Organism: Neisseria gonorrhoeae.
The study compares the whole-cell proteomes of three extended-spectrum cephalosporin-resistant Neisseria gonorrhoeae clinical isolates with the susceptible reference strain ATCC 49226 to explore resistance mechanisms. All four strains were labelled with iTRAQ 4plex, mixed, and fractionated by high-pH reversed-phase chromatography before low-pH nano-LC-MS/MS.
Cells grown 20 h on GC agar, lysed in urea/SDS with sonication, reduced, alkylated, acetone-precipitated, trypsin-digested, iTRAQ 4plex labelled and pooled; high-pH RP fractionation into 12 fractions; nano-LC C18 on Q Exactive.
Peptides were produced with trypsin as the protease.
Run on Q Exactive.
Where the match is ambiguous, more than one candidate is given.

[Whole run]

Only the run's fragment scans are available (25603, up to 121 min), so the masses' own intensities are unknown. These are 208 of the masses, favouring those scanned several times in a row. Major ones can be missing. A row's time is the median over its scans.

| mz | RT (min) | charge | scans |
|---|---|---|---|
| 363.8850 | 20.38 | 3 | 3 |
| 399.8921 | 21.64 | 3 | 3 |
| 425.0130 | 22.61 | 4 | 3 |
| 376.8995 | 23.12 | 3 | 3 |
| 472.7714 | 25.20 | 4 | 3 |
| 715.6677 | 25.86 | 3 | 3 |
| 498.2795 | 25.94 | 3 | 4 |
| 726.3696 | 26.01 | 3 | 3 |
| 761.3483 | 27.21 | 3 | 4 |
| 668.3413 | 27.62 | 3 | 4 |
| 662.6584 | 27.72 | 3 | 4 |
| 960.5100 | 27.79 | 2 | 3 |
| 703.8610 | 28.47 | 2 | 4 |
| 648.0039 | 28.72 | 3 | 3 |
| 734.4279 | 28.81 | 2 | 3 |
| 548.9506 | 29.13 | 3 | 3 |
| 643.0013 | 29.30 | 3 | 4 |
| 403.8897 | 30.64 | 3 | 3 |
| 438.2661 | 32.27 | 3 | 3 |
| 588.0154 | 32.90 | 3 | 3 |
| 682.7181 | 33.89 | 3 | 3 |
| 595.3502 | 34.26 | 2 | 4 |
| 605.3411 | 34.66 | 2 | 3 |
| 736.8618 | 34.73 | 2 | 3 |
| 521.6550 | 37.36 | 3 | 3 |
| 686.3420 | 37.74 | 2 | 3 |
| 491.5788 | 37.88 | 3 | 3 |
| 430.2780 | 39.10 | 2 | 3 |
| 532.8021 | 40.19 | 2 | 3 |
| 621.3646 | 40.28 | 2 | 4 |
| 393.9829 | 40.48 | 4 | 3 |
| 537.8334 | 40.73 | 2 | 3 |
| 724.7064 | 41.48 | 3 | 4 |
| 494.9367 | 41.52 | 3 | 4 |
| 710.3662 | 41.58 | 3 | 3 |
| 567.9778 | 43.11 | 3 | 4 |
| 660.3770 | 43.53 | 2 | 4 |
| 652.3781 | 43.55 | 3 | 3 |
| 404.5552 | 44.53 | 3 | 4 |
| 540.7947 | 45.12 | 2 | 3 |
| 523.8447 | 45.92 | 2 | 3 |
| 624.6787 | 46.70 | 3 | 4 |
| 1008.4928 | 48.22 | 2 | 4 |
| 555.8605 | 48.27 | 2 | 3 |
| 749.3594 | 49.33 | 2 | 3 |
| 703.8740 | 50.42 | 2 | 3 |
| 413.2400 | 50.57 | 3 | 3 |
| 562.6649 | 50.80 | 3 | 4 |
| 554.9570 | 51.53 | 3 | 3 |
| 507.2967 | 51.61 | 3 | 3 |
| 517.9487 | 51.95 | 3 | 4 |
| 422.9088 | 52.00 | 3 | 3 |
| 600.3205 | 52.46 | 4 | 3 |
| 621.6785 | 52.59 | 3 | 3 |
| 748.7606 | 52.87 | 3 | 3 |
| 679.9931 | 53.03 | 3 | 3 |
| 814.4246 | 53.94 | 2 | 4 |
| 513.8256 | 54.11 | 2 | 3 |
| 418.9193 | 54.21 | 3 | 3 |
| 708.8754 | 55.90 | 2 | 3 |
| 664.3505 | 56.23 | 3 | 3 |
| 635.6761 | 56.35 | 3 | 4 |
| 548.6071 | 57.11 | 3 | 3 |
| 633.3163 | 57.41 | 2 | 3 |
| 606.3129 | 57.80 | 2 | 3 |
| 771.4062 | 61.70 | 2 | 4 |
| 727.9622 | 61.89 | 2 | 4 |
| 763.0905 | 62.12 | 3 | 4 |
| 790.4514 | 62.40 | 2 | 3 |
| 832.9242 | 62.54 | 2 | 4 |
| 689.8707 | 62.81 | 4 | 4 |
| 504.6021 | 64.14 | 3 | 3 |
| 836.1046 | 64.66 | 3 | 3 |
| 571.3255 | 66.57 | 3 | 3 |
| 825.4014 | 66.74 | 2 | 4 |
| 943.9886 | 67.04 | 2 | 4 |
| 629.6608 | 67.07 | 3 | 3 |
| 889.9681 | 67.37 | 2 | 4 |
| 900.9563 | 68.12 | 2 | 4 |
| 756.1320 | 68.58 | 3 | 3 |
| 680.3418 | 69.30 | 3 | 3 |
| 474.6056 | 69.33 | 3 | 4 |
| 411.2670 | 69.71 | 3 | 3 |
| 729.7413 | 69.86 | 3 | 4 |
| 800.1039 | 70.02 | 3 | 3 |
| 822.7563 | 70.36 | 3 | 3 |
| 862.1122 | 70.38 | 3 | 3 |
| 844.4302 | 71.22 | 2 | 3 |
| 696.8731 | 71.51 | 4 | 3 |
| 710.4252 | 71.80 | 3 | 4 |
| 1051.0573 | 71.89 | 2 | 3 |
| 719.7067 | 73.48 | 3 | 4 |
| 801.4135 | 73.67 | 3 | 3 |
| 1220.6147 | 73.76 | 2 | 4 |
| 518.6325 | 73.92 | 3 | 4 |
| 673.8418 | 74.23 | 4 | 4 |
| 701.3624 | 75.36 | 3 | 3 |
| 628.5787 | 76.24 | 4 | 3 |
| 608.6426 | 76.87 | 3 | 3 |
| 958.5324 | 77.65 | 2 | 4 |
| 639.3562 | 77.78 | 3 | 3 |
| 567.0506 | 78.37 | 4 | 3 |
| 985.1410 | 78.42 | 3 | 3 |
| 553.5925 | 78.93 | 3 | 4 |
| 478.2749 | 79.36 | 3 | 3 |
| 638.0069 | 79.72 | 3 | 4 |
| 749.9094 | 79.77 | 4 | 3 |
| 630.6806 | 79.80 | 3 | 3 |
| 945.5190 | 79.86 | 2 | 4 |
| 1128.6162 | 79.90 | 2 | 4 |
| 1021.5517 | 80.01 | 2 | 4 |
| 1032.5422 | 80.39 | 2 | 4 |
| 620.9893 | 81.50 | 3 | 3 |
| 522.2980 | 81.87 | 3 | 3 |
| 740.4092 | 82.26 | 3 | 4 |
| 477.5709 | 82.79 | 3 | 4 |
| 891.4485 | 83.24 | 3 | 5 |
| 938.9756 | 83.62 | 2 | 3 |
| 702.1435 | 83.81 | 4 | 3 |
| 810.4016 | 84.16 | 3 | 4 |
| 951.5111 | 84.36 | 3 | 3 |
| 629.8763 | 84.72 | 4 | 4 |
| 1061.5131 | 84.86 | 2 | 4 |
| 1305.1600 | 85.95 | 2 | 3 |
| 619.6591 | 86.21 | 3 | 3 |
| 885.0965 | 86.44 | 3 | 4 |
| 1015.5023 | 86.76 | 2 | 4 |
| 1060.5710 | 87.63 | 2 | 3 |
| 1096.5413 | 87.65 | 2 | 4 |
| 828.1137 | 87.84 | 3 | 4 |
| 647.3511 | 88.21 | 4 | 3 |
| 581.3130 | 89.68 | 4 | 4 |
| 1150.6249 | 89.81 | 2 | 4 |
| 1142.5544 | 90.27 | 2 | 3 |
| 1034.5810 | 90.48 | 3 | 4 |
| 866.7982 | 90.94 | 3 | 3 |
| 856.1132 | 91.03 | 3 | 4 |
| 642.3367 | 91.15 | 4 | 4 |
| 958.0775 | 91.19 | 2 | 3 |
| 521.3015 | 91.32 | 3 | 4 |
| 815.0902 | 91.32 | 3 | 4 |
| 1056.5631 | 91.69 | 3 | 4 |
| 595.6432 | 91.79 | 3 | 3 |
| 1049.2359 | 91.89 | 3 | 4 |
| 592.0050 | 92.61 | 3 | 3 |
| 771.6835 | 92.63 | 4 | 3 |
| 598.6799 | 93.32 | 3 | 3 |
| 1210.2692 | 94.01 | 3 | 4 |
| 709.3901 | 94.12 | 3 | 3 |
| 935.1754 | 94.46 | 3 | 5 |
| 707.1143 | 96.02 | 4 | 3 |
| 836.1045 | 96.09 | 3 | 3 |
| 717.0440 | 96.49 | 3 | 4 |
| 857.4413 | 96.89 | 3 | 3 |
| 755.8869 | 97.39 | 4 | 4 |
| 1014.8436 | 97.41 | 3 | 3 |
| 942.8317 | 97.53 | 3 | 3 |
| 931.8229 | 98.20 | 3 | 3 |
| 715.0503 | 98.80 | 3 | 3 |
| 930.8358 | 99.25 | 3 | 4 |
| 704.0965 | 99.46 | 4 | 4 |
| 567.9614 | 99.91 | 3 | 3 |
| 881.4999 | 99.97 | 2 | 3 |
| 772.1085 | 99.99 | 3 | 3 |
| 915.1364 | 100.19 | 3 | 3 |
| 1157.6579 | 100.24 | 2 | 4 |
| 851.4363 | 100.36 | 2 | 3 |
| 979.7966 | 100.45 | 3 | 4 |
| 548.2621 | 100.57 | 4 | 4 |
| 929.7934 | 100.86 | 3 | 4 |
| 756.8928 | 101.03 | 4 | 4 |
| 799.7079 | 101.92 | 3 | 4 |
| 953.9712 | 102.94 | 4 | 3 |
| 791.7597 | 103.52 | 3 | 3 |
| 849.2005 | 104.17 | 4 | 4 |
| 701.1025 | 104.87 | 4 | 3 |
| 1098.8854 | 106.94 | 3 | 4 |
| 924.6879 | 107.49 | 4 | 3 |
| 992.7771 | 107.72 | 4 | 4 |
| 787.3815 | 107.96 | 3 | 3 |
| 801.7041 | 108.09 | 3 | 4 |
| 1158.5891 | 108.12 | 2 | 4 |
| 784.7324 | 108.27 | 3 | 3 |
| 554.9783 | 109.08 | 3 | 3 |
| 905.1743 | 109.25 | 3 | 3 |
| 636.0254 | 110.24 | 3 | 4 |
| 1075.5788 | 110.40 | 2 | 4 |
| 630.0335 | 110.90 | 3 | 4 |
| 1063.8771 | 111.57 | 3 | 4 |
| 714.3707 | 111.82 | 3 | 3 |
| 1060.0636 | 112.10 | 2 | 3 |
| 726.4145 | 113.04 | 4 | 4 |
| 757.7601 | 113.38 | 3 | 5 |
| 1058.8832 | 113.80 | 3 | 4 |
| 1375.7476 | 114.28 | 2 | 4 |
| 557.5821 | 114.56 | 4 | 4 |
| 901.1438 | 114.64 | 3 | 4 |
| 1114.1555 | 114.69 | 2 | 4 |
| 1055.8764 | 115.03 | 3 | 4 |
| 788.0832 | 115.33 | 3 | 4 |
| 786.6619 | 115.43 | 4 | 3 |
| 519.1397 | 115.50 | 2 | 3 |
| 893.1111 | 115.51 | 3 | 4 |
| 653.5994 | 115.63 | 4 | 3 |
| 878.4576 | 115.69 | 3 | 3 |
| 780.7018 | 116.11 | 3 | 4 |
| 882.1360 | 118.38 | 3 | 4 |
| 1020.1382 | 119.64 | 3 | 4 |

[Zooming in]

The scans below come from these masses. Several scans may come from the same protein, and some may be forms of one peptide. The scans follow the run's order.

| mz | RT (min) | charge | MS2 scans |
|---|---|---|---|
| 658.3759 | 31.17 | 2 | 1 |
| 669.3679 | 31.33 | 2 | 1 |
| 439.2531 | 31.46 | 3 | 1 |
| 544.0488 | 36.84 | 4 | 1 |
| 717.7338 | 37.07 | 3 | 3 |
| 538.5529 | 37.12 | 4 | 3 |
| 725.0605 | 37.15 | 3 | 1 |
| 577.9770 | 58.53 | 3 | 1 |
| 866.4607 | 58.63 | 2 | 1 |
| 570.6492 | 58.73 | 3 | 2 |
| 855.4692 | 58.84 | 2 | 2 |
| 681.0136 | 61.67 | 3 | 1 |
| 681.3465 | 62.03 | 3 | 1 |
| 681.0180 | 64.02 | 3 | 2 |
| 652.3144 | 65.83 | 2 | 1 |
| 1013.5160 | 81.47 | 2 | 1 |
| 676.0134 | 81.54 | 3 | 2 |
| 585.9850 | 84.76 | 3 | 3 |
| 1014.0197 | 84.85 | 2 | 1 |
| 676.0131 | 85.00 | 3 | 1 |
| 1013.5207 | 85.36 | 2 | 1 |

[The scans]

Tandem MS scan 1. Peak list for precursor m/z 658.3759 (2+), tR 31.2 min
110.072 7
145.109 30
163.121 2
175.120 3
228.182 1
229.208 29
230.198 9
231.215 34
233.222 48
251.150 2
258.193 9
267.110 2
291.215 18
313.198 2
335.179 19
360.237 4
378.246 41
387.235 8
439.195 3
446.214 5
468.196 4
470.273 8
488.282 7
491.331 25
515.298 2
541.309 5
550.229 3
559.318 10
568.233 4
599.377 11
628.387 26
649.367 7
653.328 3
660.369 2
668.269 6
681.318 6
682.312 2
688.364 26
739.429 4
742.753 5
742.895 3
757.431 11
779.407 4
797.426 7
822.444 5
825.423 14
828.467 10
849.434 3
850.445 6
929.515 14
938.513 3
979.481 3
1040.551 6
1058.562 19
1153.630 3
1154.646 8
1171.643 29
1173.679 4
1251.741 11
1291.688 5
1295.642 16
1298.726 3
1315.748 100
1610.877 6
Interpreted peaks: 291.215 = y1, 378.246 = y2, 491.331 = y3, 628.387 = y4, 757.431 = y5, 828.467 = y6, 929.515 = y7, 1058.562 = y8, 258.193 = b1, 387.235 = b2, 488.282 = b3, 559.318 = b4, 688.364 = b5, 825.423 = b6, 938.513 = b7, 360.237 = y2-H2O, 1040.551 = y8-H2O, 470.273 = b3-H2O, 541.309 = b4-H2O, 230.198 = a1, 660.369 = a5, 797.426 = a6, 649.367 = parent-H2O^2, 1315.748 = parent, 439.195 = int. TAEH, 110.072 = immonium H, 145.109 = intact tag
ID: (+144.10)-IETAEHLSK(+144.10) (confidence 99%)
From: TraG (traG, D5K9J8)

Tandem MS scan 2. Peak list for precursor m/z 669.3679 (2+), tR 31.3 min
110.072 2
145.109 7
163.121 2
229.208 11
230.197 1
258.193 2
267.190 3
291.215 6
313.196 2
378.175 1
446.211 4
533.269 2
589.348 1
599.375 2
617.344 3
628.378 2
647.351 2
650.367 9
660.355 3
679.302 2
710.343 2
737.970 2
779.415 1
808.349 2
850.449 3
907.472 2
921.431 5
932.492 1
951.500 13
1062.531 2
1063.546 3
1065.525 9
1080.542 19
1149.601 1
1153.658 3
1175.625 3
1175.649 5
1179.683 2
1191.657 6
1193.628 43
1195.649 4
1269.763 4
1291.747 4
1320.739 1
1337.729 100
Compared with scan 1, this peptide measures about 21.98 Da heavier. Shared peaks include that scan's b1 and y1. Shifted by that mass: that scan's b5 to 710.343, y5 to 779.415, y6 to 850.449, y7 to 951.500, y8 to 1080.542.
Interpreted peaks: 291.215 = y1, 779.415 = y5, 850.449 = y6, 951.500 = y7, 1080.542 = y8, 258.193 = b1, 710.343 = b5, 1062.531 = y8-H2O, 230.197 = a1, 660.355 = parent-H2O^2, 1337.729 = parent, 110.072 = immonium H, 145.109 = intact tag
ID: (+144.10)-IETAEHLSK(+144.10) and a sodium ion in place of a proton (+21.982 Da), position not fixed by the fragments (confidence 90%)
From: TraG (traG, D5K9J8)

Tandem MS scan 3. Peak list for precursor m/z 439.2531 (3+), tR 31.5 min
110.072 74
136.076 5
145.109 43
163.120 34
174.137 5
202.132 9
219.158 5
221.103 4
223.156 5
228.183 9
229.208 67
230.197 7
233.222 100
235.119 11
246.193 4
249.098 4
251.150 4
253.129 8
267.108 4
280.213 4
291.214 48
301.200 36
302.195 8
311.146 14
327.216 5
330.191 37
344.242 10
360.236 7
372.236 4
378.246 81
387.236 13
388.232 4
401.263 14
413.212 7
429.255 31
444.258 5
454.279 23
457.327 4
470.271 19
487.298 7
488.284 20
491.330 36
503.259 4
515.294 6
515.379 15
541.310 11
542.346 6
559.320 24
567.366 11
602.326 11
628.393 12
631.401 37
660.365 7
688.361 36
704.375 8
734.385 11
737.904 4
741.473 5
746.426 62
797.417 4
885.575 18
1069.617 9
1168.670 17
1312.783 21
Same neutral mass as scan 1, in a different charge state and at about the same time. Recurring here: scan 1's b2, b3, b4, b5, y1, y2, y3 and y4.
Interpreted peaks: 291.214 = y1, 378.246 = y2, 491.330 = y3, 628.393 = y4, 387.236 = b2, 488.284 = b3, 559.320 = b4, 688.361 = b5, 413.212 = b6^2, 360.236 = y2-H2O, 470.271 = b3-H2O, 541.310 = b4-H2O, 230.197 = a1, 660.365 = a5, 110.072 = immonium H, 145.109 = intact tag
ID: (+144.10)-IETAEHLSK(+144.10) (confidence 99%)
From: TraG (traG, D5K9J8)
Apparently also in the isolation window: (+144.10)-VK(+144.10)DDLYK(+144.10)/3 at m/z 438.27, with 454.279 = y2, 567.366 = y3, 631.401 = b3, 746.426 = b4, 797.417 = y5, 1069.617 = y6

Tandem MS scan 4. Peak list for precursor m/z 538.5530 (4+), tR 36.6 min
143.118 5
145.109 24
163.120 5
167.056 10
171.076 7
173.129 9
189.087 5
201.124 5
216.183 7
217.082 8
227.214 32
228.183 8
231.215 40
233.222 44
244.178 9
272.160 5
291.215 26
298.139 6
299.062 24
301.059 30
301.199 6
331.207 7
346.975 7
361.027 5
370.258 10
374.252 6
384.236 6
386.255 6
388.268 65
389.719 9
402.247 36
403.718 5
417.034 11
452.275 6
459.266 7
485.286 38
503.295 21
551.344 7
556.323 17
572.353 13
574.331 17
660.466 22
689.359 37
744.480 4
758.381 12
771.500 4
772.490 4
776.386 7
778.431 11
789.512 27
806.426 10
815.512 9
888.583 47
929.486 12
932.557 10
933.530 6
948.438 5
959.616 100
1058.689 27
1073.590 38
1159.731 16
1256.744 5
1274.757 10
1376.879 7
Interpreted peaks: 291.215 = y1, 388.268 = y2, 660.466 = y3, 789.512 = y4, 888.583 = y5, 959.616 = y6, 1058.689 = y7, 1159.731 = y8, 1274.757 = y9, 244.178 = b1, 331.207 = b2, 402.247 = b3, 503.295 = b4, 574.331 = b5, 689.359 = b6, 776.386 = b7, 370.258 = y2-H2O, 771.500 = y4-H2O, 386.255 = y4-H2O^2, 1256.744 = y9-H2O, 384.236 = b3-H2O, 485.286 = b4-H2O, 556.323 = b5-H2O, 758.381 = b7-H2O, 216.183 = a1, 374.252 = a3, 171.076 = int. ST-H2O, 173.129 = int. TV-CO, 189.087 = int. ST, 201.124 = int. TV, 217.082 = int. TD, 272.160 = int. TVA, 572.353 = int. AVEK(+144.10), 145.109 = intact tag
ID: (+144.10)-VSATADSTDTVAVEK(+144.10)PK(+144.10) (confidence 99%)
From: Cell division protein FtsN (tpc, Q50991)

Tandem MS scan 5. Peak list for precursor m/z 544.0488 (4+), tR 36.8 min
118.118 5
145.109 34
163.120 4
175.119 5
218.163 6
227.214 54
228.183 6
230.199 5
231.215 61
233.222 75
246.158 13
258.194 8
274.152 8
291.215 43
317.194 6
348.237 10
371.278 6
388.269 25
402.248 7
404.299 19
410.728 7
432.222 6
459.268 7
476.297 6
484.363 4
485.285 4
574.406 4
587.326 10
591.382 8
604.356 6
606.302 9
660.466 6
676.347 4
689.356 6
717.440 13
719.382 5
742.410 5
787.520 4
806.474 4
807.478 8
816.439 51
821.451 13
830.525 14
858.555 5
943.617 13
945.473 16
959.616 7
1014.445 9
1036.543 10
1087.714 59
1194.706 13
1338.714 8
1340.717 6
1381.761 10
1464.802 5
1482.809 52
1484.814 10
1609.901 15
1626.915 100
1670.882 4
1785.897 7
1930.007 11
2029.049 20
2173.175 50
Interpreted peaks: 291.215 = y1, 388.269 = y2, 660.466 = y3, 959.616 = y6, 1484.814 = y11, 1670.882 = y13, 1930.007 = y16, 402.248 = b3, 689.356 = b6, 1014.445 = b9, 1785.897 = b15, 485.285 = b4-H2O, 2173.175 = parent, 145.109 = intact tag
ID: (+144.10)-VSATADSTDTVAVEK(+144.10)PK(+144.10) with a sodium ion in place of a proton (+21.982 Da) (unlocalised) (confidence 40%)
From: Cell division protein FtsN (tpc, Q50991), if the peptide is right

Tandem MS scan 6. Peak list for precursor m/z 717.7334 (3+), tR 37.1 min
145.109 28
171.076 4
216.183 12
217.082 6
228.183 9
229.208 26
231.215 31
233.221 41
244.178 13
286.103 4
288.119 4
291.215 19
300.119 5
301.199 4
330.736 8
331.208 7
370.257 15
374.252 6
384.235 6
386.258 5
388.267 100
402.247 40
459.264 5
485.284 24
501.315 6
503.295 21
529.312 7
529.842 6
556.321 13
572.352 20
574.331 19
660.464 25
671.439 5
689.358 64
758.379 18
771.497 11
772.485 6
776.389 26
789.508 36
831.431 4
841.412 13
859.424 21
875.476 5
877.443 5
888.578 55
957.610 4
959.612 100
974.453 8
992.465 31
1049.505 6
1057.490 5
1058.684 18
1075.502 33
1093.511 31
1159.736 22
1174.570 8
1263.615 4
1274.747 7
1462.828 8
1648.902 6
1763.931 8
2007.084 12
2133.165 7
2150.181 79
The same neutral mass as scan 4, in a different charge state and at about the same time. Recurring here: scan 4's y2, y3, y4, y5, y6, y7, y8 and y9.
Interpreted peaks: 291.215 = y1, 388.267 = y2, 660.464 = y3, 330.736 = y3^2, 789.508 = y4, 888.578 = y5, 959.612 = y6, 1058.684 = y7, 529.842 = y7^2, 1159.736 = y8, 1274.747 = y9, 1462.828 = y11, 1648.902 = y13, 875.476 = y14^2, 244.178 = b1, 331.208 = b2, 402.247 = b3, 503.295 = b4, 574.331 = b5, 689.358 = b6, 776.389 = b7, 877.443 = b8, 992.465 = b9, 1093.511 = b10, 1263.615 = b12, 1763.931 = b15, 370.257 = y2-H2O, 771.497 = y4-H2O, 772.485 = y4-NH3, 386.258 = y4-H2O^2, 384.235 = b3-H2O, 485.284 = b4-H2O, 556.321 = b5-H2O, 758.379 = b7-H2O, 859.424 = b8-H2O, 974.453 = b9-H2O, 1075.502 = b10-H2O, 1174.570 = b11-H2O, 216.183 = a1, 374.252 = a3, 217.082 = int. TD, 288.119 = int. TAD, 501.315 = int. VEK(+144.10), 572.352 = int. AVEK(+144.10), 145.109 = intact tag
ID: (+144.10)-VSATADSTDTVAVEK(+144.10)PK(+144.10) (confidence 99%)
From: Cell division protein FtsN (tpc, Q50991)

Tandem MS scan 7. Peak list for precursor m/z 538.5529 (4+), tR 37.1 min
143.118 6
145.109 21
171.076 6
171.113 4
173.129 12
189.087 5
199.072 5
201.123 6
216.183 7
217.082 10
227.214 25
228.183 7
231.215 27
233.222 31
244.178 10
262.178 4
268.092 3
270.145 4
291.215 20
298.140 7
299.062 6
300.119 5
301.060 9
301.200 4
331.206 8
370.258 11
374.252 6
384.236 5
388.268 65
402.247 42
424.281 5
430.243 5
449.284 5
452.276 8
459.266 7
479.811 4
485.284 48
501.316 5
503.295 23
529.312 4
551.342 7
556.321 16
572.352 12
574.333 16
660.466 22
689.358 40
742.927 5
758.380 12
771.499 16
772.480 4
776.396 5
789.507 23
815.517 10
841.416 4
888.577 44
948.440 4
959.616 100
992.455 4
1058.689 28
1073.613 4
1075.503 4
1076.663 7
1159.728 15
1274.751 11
The same precursor as scan 4. The peaks in common include scan 4's y2, y3, y4, y5, y6, y7, y8 and y9.
Interpreted peaks: 291.215 = y1, 388.268 = y2, 660.466 = y3, 789.507 = y4, 888.577 = y5, 959.616 = y6, 1058.689 = y7, 1159.728 = y8, 1274.751 = y9, 244.178 = b1, 331.206 = b2, 402.247 = b3, 503.295 = b4, 574.333 = b5, 689.358 = b6, 776.396 = b7, 992.455 = b9, 370.258 = y2-H2O, 771.499 = y4-H2O, 772.480 = y4-NH3, 384.236 = b3-H2O, 485.284 = b4-H2O, 556.321 = b5-H2O, 758.380 = b7-H2O, 1075.503 = b10-H2O, 216.183 = a1, 374.252 = a3, 143.118 = int. VA-CO, 171.076 = int. ST-H2O, 171.113 = int. VA, 173.129 = int. TV-CO, 189.087 = int. ST, 199.072 = int. TD-H2O, 201.123 = int. TV, 217.082 = int. TD, 501.316 = int. VEK(+144.10), 572.352 = int. AVEK(+144.10), 145.109 = intact tag
ID: (+144.10)-VSATADSTDTVAVEK(+144.10)PK(+144.10) (confidence 99%)
From: Cell division protein FtsN (tpc, Q50991)

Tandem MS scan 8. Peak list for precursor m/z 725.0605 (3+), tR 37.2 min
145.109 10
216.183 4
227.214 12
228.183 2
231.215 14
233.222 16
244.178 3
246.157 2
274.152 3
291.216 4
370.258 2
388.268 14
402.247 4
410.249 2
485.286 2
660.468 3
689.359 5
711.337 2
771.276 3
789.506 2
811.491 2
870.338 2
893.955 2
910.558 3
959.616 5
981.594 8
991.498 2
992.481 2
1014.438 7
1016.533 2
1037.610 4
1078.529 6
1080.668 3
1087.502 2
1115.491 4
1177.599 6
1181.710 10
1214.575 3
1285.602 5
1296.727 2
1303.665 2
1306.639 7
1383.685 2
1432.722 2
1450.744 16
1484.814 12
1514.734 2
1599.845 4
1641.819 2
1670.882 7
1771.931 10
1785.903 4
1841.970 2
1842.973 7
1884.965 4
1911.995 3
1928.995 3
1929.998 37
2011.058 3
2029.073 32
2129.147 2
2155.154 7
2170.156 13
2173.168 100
Relative to scan 4, the neutral mass is about 21.98 Da heavier. Shared peaks include that scan's b1, b3, b6, y1, y2, y3, y4 and y6. Moved by the same mass: scan 4's y9 to 1296.727.
Interpreted peaks: 291.216 = y1, 388.268 = y2, 660.468 = y3, 789.506 = y4, 959.616 = y6, 1296.727 = y9, 1484.814 = y11, 1599.845 = y12, 1670.882 = y13, 1771.931 = y14, 1842.973 = y15, 1929.998 = y16, 244.178 = b1, 402.247 = b3, 689.359 = b6, 1014.438 = b9, 1115.491 = b10, 1214.575 = b11, 1285.602 = b12, 1785.903 = b15, 370.258 = y2-H2O, 1911.995 = y16-H2O, 485.286 = b4-H2O, 216.183 = a1, 1087.502 = a10, 2173.168 = parent, 145.109 = intact tag
ID: (+144.10)-VSATADSTDTVAVEK(+144.10)PK(+144.10) with a sodium ion in place of a proton (+21.982 Da) (unlocalised) (confidence 90%)
From: Cell division protein FtsN (tpc, Q50991)

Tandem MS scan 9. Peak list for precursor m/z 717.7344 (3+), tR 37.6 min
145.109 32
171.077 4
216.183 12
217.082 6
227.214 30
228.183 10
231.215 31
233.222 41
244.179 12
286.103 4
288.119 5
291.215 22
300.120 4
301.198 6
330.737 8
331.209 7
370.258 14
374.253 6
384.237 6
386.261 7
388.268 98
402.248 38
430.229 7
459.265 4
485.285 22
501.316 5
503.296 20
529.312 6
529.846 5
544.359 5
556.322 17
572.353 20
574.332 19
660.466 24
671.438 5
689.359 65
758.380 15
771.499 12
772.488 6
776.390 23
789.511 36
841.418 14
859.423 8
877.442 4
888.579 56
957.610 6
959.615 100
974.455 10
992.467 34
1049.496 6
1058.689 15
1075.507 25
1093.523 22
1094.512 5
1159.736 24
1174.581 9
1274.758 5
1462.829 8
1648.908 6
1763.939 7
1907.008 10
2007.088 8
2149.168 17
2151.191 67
The same neutral mass as scan 7, in a different charge state and at about the same time. Recurring here: that scan's y2, y3, y4, y5, y6, y7, y8 and y9.
Interpreted peaks: 291.215 = y1, 388.268 = y2, 660.466 = y3, 330.737 = y3^2, 789.511 = y4, 888.579 = y5, 959.615 = y6, 1058.689 = y7, 529.846 = y7^2, 1159.736 = y8, 1274.758 = y9, 1462.829 = y11, 1648.908 = y13, 244.179 = b1, 331.209 = b2, 402.248 = b3, 503.296 = b4, 574.332 = b5, 689.359 = b6, 776.390 = b7, 877.442 = b8, 992.467 = b9, 1093.523 = b10, 1763.939 = b15, 370.258 = y2-H2O, 771.499 = y4-H2O, 772.488 = y4-NH3, 384.237 = b3-H2O, 485.285 = b4-H2O, 556.322 = b5-H2O, 758.380 = b7-H2O, 859.423 = b8-H2O, 974.455 = b9-H2O, 1075.507 = b10-H2O, 1174.581 = b11-H2O, 216.183 = a1, 374.253 = a3, 2151.191 = parent, 217.082 = int. TD, 288.119 = int. TAD, 501.316 = int. VEK(+144.10), 572.353 = int. AVEK(+144.10), 145.109 = intact tag
ID: (+144.10)-VSATADSTDTVAVEK(+144.10)PK(+144.10) (confidence 99%)
From: Cell division protein FtsN (tpc, Q50991)

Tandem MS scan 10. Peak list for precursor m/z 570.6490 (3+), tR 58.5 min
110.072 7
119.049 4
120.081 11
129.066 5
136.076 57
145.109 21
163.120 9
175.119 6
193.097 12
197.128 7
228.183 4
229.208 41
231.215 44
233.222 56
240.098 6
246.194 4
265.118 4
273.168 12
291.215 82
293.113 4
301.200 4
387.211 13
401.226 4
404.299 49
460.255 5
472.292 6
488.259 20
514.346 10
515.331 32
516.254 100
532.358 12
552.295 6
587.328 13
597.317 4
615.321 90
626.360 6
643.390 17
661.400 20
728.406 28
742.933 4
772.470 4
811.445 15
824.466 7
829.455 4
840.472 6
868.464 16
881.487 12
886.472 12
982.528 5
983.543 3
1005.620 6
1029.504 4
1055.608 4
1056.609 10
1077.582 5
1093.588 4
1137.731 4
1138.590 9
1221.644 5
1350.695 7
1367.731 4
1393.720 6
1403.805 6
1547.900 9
Interpreted peaks: 291.215 = y1, 404.299 = y2, 532.358 = y3, 661.400 = y4, 824.466 = y5, 881.487 = y6, 982.528 = y7, 273.168 = b1, 387.211 = b2, 516.254 = b3, 615.321 = b4, 728.406 = b5, 829.455 = b6, 886.472 = b7, 514.346 = y3-H2O, 515.331 = y3-NH3, 643.390 = y4-H2O, 597.317 = b4-H2O, 811.445 = b6-H2O, 868.464 = b7-H2O, 488.259 = a3, 587.328 = a4, 265.118 = int. YE-CO, 293.113 = int. YE, 136.076 = immonium Y, 145.109 = intact tag
ID: (+144.10)-QNEVLTGYEQLK(+144.10) (confidence 99%)
From: Cell division protein FtsN (tpc, Q50991)

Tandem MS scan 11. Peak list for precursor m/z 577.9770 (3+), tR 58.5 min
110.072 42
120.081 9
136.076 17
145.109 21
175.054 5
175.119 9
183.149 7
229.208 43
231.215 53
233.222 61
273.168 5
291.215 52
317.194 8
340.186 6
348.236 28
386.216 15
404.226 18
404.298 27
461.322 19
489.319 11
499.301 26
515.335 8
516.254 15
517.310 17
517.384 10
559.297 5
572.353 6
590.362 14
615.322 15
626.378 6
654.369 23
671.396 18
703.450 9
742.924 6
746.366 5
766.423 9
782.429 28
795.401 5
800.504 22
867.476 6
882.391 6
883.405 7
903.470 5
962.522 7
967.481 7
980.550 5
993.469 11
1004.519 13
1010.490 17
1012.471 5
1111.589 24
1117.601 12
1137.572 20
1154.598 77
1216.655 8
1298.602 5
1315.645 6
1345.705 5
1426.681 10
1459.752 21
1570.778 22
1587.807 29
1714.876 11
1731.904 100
Compared with scan 10, the neutral mass is about 21.98 Da heavier. The peaks in common include that scan's b1, b3, b4, y1 and y2. Moved by the same mass: that scan's y6 to 903.470, y7 to 1004.519.
Interpreted peaks: 291.215 = y1, 404.298 = y2, 903.470 = y6, 1004.519 = y7, 1117.601 = y8, 559.297 = y8^2, 1216.655 = y9, 1345.705 = y10, 1459.752 = y11, 273.168 = b1, 516.254 = b3, 615.322 = b4, 515.335 = y3-NH3, 1731.904 = parent, 136.076 = immonium Y, 145.109 = intact tag
ID: (+144.10)-QNEVLTGYEQLK(+144.10), carrying a sodium ion in place of a proton (+21.982 Da) at an undetermined site (confidence 90%)
From: Cell division protein FtsN (tpc, Q50991)

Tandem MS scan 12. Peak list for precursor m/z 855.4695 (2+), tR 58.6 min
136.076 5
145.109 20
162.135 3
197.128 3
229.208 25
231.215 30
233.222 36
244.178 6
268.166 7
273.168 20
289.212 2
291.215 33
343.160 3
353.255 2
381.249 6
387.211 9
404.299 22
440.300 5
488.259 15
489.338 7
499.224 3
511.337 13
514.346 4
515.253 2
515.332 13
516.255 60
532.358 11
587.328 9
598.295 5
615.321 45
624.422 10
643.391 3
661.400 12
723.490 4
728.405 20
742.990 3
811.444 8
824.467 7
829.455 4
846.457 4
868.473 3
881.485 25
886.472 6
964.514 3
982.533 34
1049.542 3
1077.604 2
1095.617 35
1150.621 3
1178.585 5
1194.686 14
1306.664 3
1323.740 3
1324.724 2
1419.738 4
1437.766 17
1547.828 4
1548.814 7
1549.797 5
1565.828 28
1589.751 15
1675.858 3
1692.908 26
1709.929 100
Same neutral mass as scan 10, in a different charge state and at about the same time. Recurring here: scan 10's b7, y1, y2, y3, y4, y5, y6 and y7.
Interpreted peaks: 291.215 = y1, 404.299 = y2, 532.358 = y3, 661.400 = y4, 824.467 = y5, 881.485 = y6, 982.533 = y7, 1095.617 = y8, 1194.686 = y9, 1323.740 = y10, 1437.766 = y11, 273.168 = b1, 387.211 = b2, 516.255 = b3, 615.321 = b4, 728.405 = b5, 829.455 = b6, 886.472 = b7, 1049.542 = b8, 1178.585 = b9, 514.346 = y3-H2O, 515.332 = y3-NH3, 643.391 = y4-H2O, 964.514 = y7-H2O, 1077.604 = y8-H2O, 499.224 = b3-NH3, 598.295 = b4-NH3, 811.444 = b6-H2O, 488.259 = a3, 587.328 = a4, 846.457 = parent-H2O^2, 1709.929 = parent, 343.160 = int. NEV, 136.076 = immonium Y, 145.109 = intact tag
ID: (+144.10)-QNEVLTGYEQLK(+144.10) (confidence 99%)
From: Cell division protein FtsN (tpc, Q50991)

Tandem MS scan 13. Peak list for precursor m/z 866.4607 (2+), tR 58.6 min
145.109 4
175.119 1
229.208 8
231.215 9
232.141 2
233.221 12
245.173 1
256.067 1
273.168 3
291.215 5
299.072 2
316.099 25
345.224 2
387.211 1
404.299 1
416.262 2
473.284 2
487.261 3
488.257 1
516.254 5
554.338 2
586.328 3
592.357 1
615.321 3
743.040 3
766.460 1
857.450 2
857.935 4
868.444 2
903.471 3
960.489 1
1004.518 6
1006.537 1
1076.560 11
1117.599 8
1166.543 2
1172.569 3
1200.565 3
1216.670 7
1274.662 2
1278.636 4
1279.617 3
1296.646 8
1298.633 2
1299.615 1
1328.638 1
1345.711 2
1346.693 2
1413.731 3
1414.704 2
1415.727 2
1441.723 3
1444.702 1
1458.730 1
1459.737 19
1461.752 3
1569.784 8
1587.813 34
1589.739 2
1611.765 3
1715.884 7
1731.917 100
The same neutral mass as scan 11, at another charge and at about the same time. The peaks in common include scan 11's y1, y2, y6, y7, y8, y9, y10 and y11.
Interpreted peaks: 291.215 = y1, 404.299 = y2, 903.471 = y6, 1004.518 = y7, 1117.599 = y8, 1216.670 = y9, 1345.711 = y10, 1459.737 = y11, 273.168 = b1, 387.211 = b2, 516.254 = b3, 615.321 = b4, 1200.565 = b9, 1328.638 = b10, 1441.723 = b11, 245.173 = a1, 488.257 = a3, 1172.569 = a9, 857.450 = parent-H2O^2, 1731.917 = parent, 145.109 = intact tag
ID: (+144.10)-QNEVLTGYEQLK(+144.10) with a sodium ion in place of a proton (+21.982 Da) (unlocalised) (confidence 90%)
From: Cell division protein FtsN (tpc, Q50991)

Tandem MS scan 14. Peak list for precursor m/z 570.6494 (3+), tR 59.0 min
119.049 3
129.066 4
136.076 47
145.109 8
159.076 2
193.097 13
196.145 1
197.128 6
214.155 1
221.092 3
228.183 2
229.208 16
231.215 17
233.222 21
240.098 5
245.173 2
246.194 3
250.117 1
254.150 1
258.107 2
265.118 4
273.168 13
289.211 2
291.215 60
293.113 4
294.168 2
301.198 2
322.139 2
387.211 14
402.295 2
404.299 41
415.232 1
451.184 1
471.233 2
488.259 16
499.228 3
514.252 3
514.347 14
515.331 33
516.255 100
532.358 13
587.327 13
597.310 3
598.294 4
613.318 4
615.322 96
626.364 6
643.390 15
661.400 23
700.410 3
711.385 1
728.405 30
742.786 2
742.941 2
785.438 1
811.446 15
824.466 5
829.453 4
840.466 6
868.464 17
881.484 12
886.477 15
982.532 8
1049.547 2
The same precursor as scan 10. Recurring here: that scan's b7, y1, y2, y3, y4, y5, y6 and y7.
Interpreted peaks: 291.215 = y1, 404.299 = y2, 532.358 = y3, 661.400 = y4, 824.466 = y5, 881.484 = y6, 982.532 = y7, 273.168 = b1, 387.211 = b2, 516.255 = b3, 615.322 = b4, 728.405 = b5, 829.453 = b6, 886.477 = b7, 1049.547 = b8, 514.347 = y3-H2O, 515.331 = y3-NH3, 643.390 = y4-H2O, 499.228 = b3-NH3, 597.310 = b4-H2O, 598.294 = b4-NH3, 711.385 = b5-NH3, 811.446 = b6-H2O, 868.464 = b7-H2O, 245.173 = a1, 488.259 = a3, 587.327 = a4, 700.410 = a5, 159.076 = int. TG, 193.097 = int. GY-CO, 221.092 = int. GY, 240.098 = int. EQ-H2O, 258.107 = int. EQ, 265.118 = int. YE-CO, 293.113 = int. YE, 322.139 = int. TGY, 451.184 = int. TGYE, 136.076 = immonium Y, 145.109 = intact tag
ID: (+144.10)-QNEVLTGYEQLK(+144.10) (confidence 99%)
From: Cell division protein FtsN (tpc, Q50991)

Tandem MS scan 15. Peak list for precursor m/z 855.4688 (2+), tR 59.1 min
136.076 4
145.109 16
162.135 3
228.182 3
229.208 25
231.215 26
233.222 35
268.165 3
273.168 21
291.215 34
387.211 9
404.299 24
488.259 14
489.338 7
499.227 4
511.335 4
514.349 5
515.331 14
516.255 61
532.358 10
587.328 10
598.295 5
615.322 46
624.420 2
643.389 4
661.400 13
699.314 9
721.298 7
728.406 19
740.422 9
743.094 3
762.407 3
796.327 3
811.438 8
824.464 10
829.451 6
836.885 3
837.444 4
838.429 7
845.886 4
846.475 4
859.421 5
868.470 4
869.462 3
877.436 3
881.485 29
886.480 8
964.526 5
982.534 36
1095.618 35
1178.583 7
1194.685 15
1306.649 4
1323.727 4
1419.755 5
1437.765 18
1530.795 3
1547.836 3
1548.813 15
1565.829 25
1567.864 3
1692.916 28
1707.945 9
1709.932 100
The same precursor as scan 12. The peaks in common include scan 12's y4, y5, y6, y7, y8, y9, y10 and y11.
Interpreted peaks: 291.215 = y1, 404.299 = y2, 532.358 = y3, 661.400 = y4, 824.464 = y5, 881.485 = y6, 982.534 = y7, 1095.618 = y8, 1194.685 = y9, 1323.727 = y10, 1437.765 = y11, 273.168 = b1, 387.211 = b2, 516.255 = b3, 615.322 = b4, 728.406 = b5, 829.451 = b6, 886.480 = b7, 1178.583 = b9, 1306.649 = b10, 514.349 = y3-H2O, 515.331 = y3-NH3, 643.389 = y4-H2O, 964.526 = y7-H2O, 1419.755 = y11-H2O, 499.227 = b3-NH3, 598.295 = b4-NH3, 811.438 = b6-H2O, 868.470 = b7-H2O, 488.259 = a3, 587.328 = a4, 1709.932 = parent, 136.076 = immonium Y, 145.109 = intact tag
ID: (+144.10)-QNEVLTGYEQLK(+144.10) (confidence 99%)
From: Cell division protein FtsN (tpc, Q50991)

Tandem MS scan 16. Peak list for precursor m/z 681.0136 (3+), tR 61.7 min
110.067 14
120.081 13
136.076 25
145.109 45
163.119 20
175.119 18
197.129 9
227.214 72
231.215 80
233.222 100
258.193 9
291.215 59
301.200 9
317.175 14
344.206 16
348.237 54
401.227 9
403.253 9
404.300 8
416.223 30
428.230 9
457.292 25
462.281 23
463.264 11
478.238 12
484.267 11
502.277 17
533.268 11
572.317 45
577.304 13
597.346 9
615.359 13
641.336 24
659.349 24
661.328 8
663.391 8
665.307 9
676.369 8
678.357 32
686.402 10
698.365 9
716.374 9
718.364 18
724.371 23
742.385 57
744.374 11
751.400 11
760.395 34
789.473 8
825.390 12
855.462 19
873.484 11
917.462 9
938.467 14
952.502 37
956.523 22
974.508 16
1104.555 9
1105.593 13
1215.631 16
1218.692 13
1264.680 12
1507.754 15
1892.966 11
Interpreted peaks: 291.215 = y1, 348.237 = y2, 462.281 = y3, 577.304 = y4, 678.357 = y5, 825.390 = y6, 938.467 = y7, 641.336 = y10^2, 344.206 = b3, 457.292 = b4, 572.317 = b5, 659.349 = b6, 760.395 = b7, 873.484 = b8, 661.328 = y5-NH3, 742.385 = b7-H2O, 855.462 = b8-H2O, 956.523 = b9-H2O, 145.109 = intact tag
ID: (+144.10)-AAGIDSTITEIM(+15.99)TDNGK(+144.10) (confidence 90%)
From: Cell division protein FtsN (tpc, Q50991)

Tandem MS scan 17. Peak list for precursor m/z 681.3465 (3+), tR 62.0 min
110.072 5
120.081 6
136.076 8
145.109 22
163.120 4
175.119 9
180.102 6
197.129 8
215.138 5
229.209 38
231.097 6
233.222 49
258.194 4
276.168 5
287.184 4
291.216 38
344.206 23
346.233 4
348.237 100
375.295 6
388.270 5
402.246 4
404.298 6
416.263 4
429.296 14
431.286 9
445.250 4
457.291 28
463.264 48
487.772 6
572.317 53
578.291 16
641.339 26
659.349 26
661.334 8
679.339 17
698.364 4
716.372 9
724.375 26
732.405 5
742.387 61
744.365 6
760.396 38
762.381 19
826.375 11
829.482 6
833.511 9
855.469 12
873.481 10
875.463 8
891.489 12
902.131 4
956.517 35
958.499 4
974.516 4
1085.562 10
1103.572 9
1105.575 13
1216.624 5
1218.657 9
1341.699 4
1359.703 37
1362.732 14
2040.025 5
Compared with scan 16, the neutral mass is about 1.00 Da heavier. Recurring here: that scan's b3, b4, b5, b6, b7, b8, y1 and y2. Moved by the same mass: that scan's y4 to 578.291, y6 to 826.375.
Interpreted peaks: 291.216 = y1, 348.237 = y2, 463.264 = y3, 578.291 = y4, 679.339 = y5, 826.375 = y6, 287.184 = b2, 344.206 = b3, 457.291 = b4, 572.317 = b5, 659.349 = b6, 760.396 = b7, 873.481 = b8, 1103.572 = b10, 445.250 = y3-H2O, 661.334 = y5-H2O, 762.381 = y6-CH4SO, 875.463 = y7-CH4SO, 641.339 = b6-H2O, 742.387 = b7-H2O, 855.469 = b8-H2O, 956.517 = b9-H2O, 1085.562 = b10-H2O, 429.296 = a4, 732.405 = a7, 197.129 = int. TI-H2O, 215.138 = int. TI, 231.097 = int. TE, 145.109 = intact tag
ID: (+144.10)-AAGIDSTITEIM(+15.99)TDN(+0.98)GK(+144.10) (confidence 99%)
From: Cell division protein FtsN (tpc, Q50991)

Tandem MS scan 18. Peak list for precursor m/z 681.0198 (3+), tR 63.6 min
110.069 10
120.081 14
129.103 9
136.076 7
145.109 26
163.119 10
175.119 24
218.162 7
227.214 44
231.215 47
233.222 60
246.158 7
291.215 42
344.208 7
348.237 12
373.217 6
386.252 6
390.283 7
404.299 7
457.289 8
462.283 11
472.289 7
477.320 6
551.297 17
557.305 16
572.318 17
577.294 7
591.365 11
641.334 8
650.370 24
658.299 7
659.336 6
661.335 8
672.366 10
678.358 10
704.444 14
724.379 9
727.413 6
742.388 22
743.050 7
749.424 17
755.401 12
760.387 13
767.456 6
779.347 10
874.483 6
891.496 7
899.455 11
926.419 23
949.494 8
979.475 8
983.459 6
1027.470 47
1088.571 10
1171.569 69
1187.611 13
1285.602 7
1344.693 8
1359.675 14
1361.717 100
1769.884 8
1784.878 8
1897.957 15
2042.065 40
Same precursor as scan 16, but 2 min later. Recurring here: scan 16's b5, b6, b7, y1, y2, y3, y5 and y10^2.
Interpreted peaks: 291.215 = y1, 348.237 = y2, 462.283 = y3, 678.358 = y5, 641.334 = y10^2, 344.208 = b3, 457.289 = b4, 572.318 = b5, 659.336 = b6, 760.387 = b7, 661.335 = y5-NH3, 742.388 = b7-H2O, 145.109 = intact tag
ID: (+144.10)-AAGIDSTITEIM(+15.99)TDNGK(+144.10) (confidence 99%)
From: Cell division protein FtsN (tpc, Q50991)

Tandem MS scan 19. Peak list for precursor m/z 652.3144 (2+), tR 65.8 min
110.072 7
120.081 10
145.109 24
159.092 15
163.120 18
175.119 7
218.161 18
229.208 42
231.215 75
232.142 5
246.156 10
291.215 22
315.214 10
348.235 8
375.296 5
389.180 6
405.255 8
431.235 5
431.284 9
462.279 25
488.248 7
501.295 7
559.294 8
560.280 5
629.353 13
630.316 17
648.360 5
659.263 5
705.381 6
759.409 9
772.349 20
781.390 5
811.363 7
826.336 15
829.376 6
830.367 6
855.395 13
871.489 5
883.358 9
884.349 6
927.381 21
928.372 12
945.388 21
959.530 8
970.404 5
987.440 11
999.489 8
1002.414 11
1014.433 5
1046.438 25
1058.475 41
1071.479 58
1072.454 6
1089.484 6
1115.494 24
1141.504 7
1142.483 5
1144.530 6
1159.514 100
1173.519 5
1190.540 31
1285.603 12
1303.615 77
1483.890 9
Interpreted peaks: 772.349 = y7, 987.440 = y9, 1058.475 = y10, 246.156 = b1, 431.235 = b3, 1071.479 = b9, 855.395 = y8-H2O, 970.404 = y9-NH3, 218.161 = a1, 1303.615 = parent, 120.081 = immonium F, 145.109 = intact tag
ID: (+144.10)-TANTPSAFDTL + a sodium ion in place of a proton (+21.982 Da) (site open) (confidence 90%)
From: TraG (traG, D5K9J8)

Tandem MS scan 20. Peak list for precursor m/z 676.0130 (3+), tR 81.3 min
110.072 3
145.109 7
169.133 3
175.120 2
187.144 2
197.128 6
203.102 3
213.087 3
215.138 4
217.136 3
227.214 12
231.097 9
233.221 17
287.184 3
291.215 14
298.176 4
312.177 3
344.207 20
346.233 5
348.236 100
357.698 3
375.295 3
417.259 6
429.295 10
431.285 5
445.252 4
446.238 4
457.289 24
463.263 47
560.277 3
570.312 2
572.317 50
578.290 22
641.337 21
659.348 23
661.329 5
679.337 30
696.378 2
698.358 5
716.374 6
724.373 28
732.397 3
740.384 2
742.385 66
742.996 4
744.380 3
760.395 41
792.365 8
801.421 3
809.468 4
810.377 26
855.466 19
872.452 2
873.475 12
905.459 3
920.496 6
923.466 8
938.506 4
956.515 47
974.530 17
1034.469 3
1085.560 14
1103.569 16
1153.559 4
Relative to scan 17, the neutral mass is about 16.00 Da lighter. Shared peaks include that scan's b7, b8, b10, y1, y2, y3, y4 and y5. Shifted by that mass: scan 17's y6 to 810.377.
Interpreted peaks: 291.215 = y1, 348.236 = y2, 463.263 = y3, 578.290 = y4, 679.337 = y5, 810.377 = y6, 923.466 = y7, 1153.559 = y9, 287.184 = b2, 344.207 = b3, 457.289 = b4, 572.317 = b5, 659.348 = b6, 760.395 = b7, 873.475 = b8, 974.530 = b9, 1103.569 = b10, 445.252 = y3-H2O, 446.238 = y3-NH3, 560.277 = y4-H2O, 661.329 = y5-H2O, 792.365 = y6-H2O, 905.459 = y7-H2O, 641.337 = b6-H2O, 742.385 = b7-H2O, 855.466 = b8-H2O, 956.515 = b9-H2O, 1085.560 = b10-H2O, 429.295 = a4, 732.397 = a7, 187.144 = int. TI-CO, 197.128 = int. TI-H2O, 203.102 = int. TE-CO, 213.087 = int. TE-H2O, 215.138 = int. TI, 231.097 = int. TE, 145.109 = intact tag
ID: (+144.10)-AAGIDSTITEIMTDN(+0.98)GK(+144.10) (confidence 99%)
From: Cell division protein FtsN (tpc, Q50991)

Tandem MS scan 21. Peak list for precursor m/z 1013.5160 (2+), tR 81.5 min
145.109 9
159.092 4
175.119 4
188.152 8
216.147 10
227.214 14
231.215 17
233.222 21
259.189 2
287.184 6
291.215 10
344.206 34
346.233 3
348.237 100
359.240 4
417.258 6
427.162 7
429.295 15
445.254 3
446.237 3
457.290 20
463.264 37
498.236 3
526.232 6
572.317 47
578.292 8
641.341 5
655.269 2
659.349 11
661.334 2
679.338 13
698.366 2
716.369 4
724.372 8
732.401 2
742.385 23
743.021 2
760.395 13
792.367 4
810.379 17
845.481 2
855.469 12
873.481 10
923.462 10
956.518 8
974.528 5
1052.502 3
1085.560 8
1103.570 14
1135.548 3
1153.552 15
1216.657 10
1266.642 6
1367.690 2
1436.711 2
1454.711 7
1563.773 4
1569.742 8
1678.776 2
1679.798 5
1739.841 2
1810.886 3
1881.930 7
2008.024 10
Same neutral mass as scan 20, at another charge and at about the same time. Shared peaks include that scan's y1, y2, y3, y4, y5, y6, y7 and y9.
Interpreted peaks: 291.215 = y1, 348.237 = y2, 463.264 = y3, 578.292 = y4, 679.338 = y5, 810.379 = y6, 923.462 = y7, 1052.502 = y8, 1153.552 = y9, 1266.642 = y10, 1367.690 = y11, 1454.711 = y12, 1569.742 = y13, 1739.841 = y15, 1810.886 = y16, 216.147 = b1, 287.184 = b2, 344.206 = b3, 457.290 = b4, 572.317 = b5, 659.349 = b6, 760.395 = b7, 873.481 = b8, 974.528 = b9, 1103.570 = b10, 1216.657 = b11, 1563.773 = b14, 445.254 = y3-H2O, 446.237 = y3-NH3, 661.334 = y5-H2O, 792.367 = y6-H2O, 1135.548 = y9-H2O, 1436.711 = y12-H2O, 641.341 = b6-H2O, 742.385 = b7-H2O, 855.469 = b8-H2O, 956.518 = b9-H2O, 1085.560 = b10-H2O, 188.152 = a1, 259.189 = a2, 429.295 = a4, 732.401 = a7, 845.481 = a8, 145.109 = intact tag
ID: (+144.10)-AAGIDSTITEIMTDN(+0.98)GK(+144.10) (confidence 99%)
From: Cell division protein FtsN (tpc, Q50991)

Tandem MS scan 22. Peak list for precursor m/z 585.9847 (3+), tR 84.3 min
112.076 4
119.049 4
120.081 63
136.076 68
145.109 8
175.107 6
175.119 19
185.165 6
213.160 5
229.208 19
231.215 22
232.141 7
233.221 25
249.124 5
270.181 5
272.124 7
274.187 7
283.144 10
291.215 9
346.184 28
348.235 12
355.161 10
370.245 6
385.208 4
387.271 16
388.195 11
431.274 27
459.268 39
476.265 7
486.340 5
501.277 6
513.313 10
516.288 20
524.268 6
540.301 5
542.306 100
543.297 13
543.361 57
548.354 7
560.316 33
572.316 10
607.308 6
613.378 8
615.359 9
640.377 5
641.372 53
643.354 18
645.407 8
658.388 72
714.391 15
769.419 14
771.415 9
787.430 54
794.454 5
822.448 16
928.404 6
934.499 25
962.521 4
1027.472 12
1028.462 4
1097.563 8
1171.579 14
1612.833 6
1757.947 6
Interpreted peaks: 291.215 = y1, 348.235 = y2, 548.354 = y4, 645.407 = y5, 476.265 = b3, 607.308 = b4, 274.187 = y1-NH3, 771.415 = b6-CH4SO, 120.081 = immonium F, 145.109 = intact tag
ID: (+144.10)-M(+15.99)LAMLDEFPSLGK(+144.10) (confidence 85%)
From: TraG (traG, D5K9J8)

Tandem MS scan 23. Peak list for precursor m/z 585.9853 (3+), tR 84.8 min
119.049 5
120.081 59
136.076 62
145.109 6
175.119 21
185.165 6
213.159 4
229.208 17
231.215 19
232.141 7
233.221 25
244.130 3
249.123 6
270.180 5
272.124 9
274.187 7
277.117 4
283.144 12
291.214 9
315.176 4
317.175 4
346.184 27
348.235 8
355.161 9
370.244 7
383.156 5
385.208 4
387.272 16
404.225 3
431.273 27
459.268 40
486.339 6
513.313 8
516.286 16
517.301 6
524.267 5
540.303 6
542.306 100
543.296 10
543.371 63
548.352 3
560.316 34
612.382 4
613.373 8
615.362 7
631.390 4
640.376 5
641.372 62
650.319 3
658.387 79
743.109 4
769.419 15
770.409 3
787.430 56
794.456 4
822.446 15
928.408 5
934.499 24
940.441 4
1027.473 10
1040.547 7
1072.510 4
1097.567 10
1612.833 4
Interpreted peaks: 291.214 = y1, 348.235 = y2, 548.352 = y4, 274.187 = y1-NH3, 120.081 = immonium F, 145.109 = intact tag
ID: (+144.10)-MLAM(+15.99)LDEFPSLGK(+144.10) (confidence 25%); (+144.10)-M(+15.99)LAMLDEFPSLGK(+144.10) (confidence 15%)
The site of the modification is ambiguous.
From: TraG (traG, D5K9J8), if the peptide is right

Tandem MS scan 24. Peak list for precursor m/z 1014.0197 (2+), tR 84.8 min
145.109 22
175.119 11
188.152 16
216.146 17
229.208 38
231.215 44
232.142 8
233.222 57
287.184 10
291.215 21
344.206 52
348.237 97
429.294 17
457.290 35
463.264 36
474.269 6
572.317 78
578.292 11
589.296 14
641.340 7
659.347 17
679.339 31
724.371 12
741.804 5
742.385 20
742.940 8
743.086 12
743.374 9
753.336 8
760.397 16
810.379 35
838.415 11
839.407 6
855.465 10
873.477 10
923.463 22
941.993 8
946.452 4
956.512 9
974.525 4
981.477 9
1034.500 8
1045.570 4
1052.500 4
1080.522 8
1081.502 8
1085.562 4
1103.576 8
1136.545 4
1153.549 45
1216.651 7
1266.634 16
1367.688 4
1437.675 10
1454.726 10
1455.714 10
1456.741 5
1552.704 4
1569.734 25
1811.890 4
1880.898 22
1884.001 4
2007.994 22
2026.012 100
Interpreted peaks: 291.215 = y1, 348.237 = y2, 463.264 = y3, 578.292 = y4, 679.339 = y5, 810.379 = y6, 923.463 = y7, 1052.500 = y8, 1153.549 = y9, 1266.634 = y10, 1367.688 = y11, 1454.726 = y12, 1569.734 = y13, 216.146 = b1, 287.184 = b2, 344.206 = b3, 457.290 = b4, 572.317 = b5, 659.347 = b6, 760.397 = b7, 873.477 = b8, 974.525 = b9, 1103.576 = b10, 1216.651 = b11, 1034.500 = y8-H2O, 1437.675 = y12-NH3, 1552.704 = y13-NH3, 641.340 = b6-H2O, 742.385 = b7-H2O, 855.465 = b8-H2O, 956.512 = b9-H2O, 1085.562 = b10-H2O, 188.152 = a1, 429.294 = a4, 145.109 = intact tag
ID: (+144.10)-AAGIDSTITEIMTDN(+0.98)GK(+144.10) via the M+1 peak (confidence 90%)
From: Cell division protein FtsN (tpc, Q50991)

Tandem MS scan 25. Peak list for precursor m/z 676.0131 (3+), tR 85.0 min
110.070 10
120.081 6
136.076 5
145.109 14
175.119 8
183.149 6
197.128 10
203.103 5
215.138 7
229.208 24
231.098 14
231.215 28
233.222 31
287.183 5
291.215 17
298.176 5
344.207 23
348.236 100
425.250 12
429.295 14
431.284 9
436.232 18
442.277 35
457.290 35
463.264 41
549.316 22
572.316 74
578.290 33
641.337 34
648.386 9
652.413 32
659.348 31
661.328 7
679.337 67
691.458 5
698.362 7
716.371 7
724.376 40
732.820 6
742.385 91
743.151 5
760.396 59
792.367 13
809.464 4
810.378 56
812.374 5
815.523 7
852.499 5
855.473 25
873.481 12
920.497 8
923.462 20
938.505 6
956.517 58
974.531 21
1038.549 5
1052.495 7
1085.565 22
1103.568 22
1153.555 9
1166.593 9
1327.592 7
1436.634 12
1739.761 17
The same neutral mass as scan 21, at another charge, but 4 min later. Shared peaks include that scan's y2, y3, y4, y5, y6, y7, y8 and y9.
Interpreted peaks: 291.215 = y1, 348.236 = y2, 463.264 = y3, 578.290 = y4, 679.337 = y5, 810.378 = y6, 923.462 = y7, 1052.495 = y8, 1153.555 = y9, 287.183 = b2, 344.207 = b3, 457.290 = b4, 572.316 = b5, 659.348 = b6, 760.396 = b7, 873.481 = b8, 974.531 = b9, 1103.568 = b10, 661.328 = y5-H2O, 792.367 = y6-H2O, 641.337 = b6-H2O, 742.385 = b7-H2O, 855.473 = b8-H2O, 956.517 = b9-H2O, 1085.565 = b10-H2O, 429.295 = a4, 197.128 = int. TI-H2O, 203.103 = int. TE-CO, 215.138 = int. TI, 231.098 = int. TE, 145.109 = intact tag
ID: (+144.10)-AAGIDSTITEIMTDN(+0.98)GK(+144.10) (confidence 99%)
From: Cell division protein FtsN (tpc, Q50991)

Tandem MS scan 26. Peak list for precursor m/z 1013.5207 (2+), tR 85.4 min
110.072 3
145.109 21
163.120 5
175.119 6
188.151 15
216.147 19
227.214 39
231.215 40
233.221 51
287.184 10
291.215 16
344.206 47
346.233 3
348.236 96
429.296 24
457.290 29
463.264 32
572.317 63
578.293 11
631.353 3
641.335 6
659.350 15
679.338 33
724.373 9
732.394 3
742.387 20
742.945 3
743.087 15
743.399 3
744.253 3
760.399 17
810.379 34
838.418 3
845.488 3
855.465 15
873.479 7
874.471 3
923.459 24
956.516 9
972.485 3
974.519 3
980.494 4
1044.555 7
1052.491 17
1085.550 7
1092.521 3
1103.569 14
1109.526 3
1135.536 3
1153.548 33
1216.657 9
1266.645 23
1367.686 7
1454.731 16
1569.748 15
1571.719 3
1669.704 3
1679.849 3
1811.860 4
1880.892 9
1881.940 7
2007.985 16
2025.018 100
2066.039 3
Same neutral mass as scan 25, at another charge and at about the same time. The peaks in common include that scan's y1, y2, y3, y4, y5, y6, y7 and y9.
Interpreted peaks: 291.215 = y1, 348.236 = y2, 463.264 = y3, 578.293 = y4, 679.338 = y5, 810.379 = y6, 923.459 = y7, 1153.548 = y9, 1266.645 = y10, 1367.686 = y11, 1454.731 = y12, 1569.748 = y13, 216.147 = b1, 287.184 = b2, 344.206 = b3, 457.290 = b4, 572.317 = b5, 659.350 = b6, 760.399 = b7, 873.479 = b8, 974.519 = b9, 1103.569 = b10, 1216.657 = b11, 1135.536 = y9-H2O, 641.335 = b6-H2O, 742.387 = b7-H2O, 855.465 = b8-H2O, 956.516 = b9-H2O, 1085.550 = b10-H2O, 188.151 = a1, 429.296 = a4, 631.353 = a6, 845.488 = a8, 145.109 = intact tag
ID: (+144.10)-AAGIDSTITEIMTDN(+0.98)GK(+144.10) (confidence 99%)
From: Cell division protein FtsN (tpc, Q50991)

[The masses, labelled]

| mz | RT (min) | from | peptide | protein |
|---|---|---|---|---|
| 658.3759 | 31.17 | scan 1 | (+144.10)-IETAEHLSK(+144.10) | traG |
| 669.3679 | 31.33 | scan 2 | (+144.10)-IETAEHLSK(+144.10) with a sodium ion in place of a proton (+21.982 Da); the site is not settled | traG |
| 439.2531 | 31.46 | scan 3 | (+144.10)-IETAEHLSK(+144.10) | traG |
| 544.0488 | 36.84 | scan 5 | (+144.10)-VSATADSTDTVAVEK(+144.10)PK(+144.10) with a sodium ion in place of a proton (+21.982 Da) (unlocalised) (only a guess) | tpc, if the peptide is right |
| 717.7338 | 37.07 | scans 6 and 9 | (+144.10)-VSATADSTDTVAVEK(+144.10)PK(+144.10) | tpc |
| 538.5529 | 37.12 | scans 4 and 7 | (+144.10)-VSATADSTDTVAVEK(+144.10)PK(+144.10) | tpc |
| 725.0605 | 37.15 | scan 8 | (+144.10)-VSATADSTDTVAVEK(+144.10)PK(+144.10), carrying a sodium ion in place of a proton (+21.982 Da) at an undetermined site | tpc |
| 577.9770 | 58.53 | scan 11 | (+144.10)-QNEVLTGYEQLK(+144.10) with a sodium ion in place of a proton (+21.982 Da) (unlocalised) | tpc |
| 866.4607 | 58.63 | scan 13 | (+144.10)-QNEVLTGYEQLK(+144.10) + a sodium ion in place of a proton (+21.982 Da) (site open) | tpc |
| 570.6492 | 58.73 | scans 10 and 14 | (+144.10)-QNEVLTGYEQLK(+144.10) | tpc |
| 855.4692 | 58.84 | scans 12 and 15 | (+144.10)-QNEVLTGYEQLK(+144.10) | tpc |
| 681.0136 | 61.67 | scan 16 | (+144.10)-AAGIDSTITEIM(+15.99)TDNGK(+144.10) | tpc |
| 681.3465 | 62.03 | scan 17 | (+144.10)-AAGIDSTITEIM(+15.99)TDN(+0.98)GK(+144.10) | tpc |
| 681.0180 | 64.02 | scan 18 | (+144.10)-AAGIDSTITEIM(+15.99)TDNGK(+144.10) | tpc |
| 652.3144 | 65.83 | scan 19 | (+144.10)-TANTPSAFDTL, carrying a sodium ion in place of a proton (+21.982 Da) at an undetermined site | traG |
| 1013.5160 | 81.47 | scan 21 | (+144.10)-AAGIDSTITEIMTDN(+0.98)GK(+144.10) | tpc |
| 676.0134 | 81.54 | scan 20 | (+144.10)-AAGIDSTITEIMTDN(+0.98)GK(+144.10) | tpc |
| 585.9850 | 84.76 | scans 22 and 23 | (+144.10)-M(+15.99)LAMLDEFPSLGK(+144.10) | traG |
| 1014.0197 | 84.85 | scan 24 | (+144.10)-AAGIDSTITEIMTDN(+0.98)GK(+144.10) via the M+1 peak | tpc |
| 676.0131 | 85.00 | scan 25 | (+144.10)-AAGIDSTITEIMTDN(+0.98)GK(+144.10) | tpc |
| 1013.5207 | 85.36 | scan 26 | (+144.10)-AAGIDSTITEIMTDN(+0.98)GK(+144.10) | tpc |

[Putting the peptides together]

- Scans 1, 2, 3, 19 and 22: 3 peptides of TraG (traG, D5K9J8). These scans cover residues 438-450, 506-514 and 619-629 of its 629 residues. Scan 23 may belong here too.
- Scans 4, 6, 7, 8, 9, 10, 11, 12, 13, 14, 15, 16, 17, 18, 20, 21, 24, 25 and 26: 3 peptides of Cell division protein FtsN (tpc, Q50991). These scans cover residues 6-17, 156-172 and 296-312 of its 346 residues. Scan 5 may belong here too.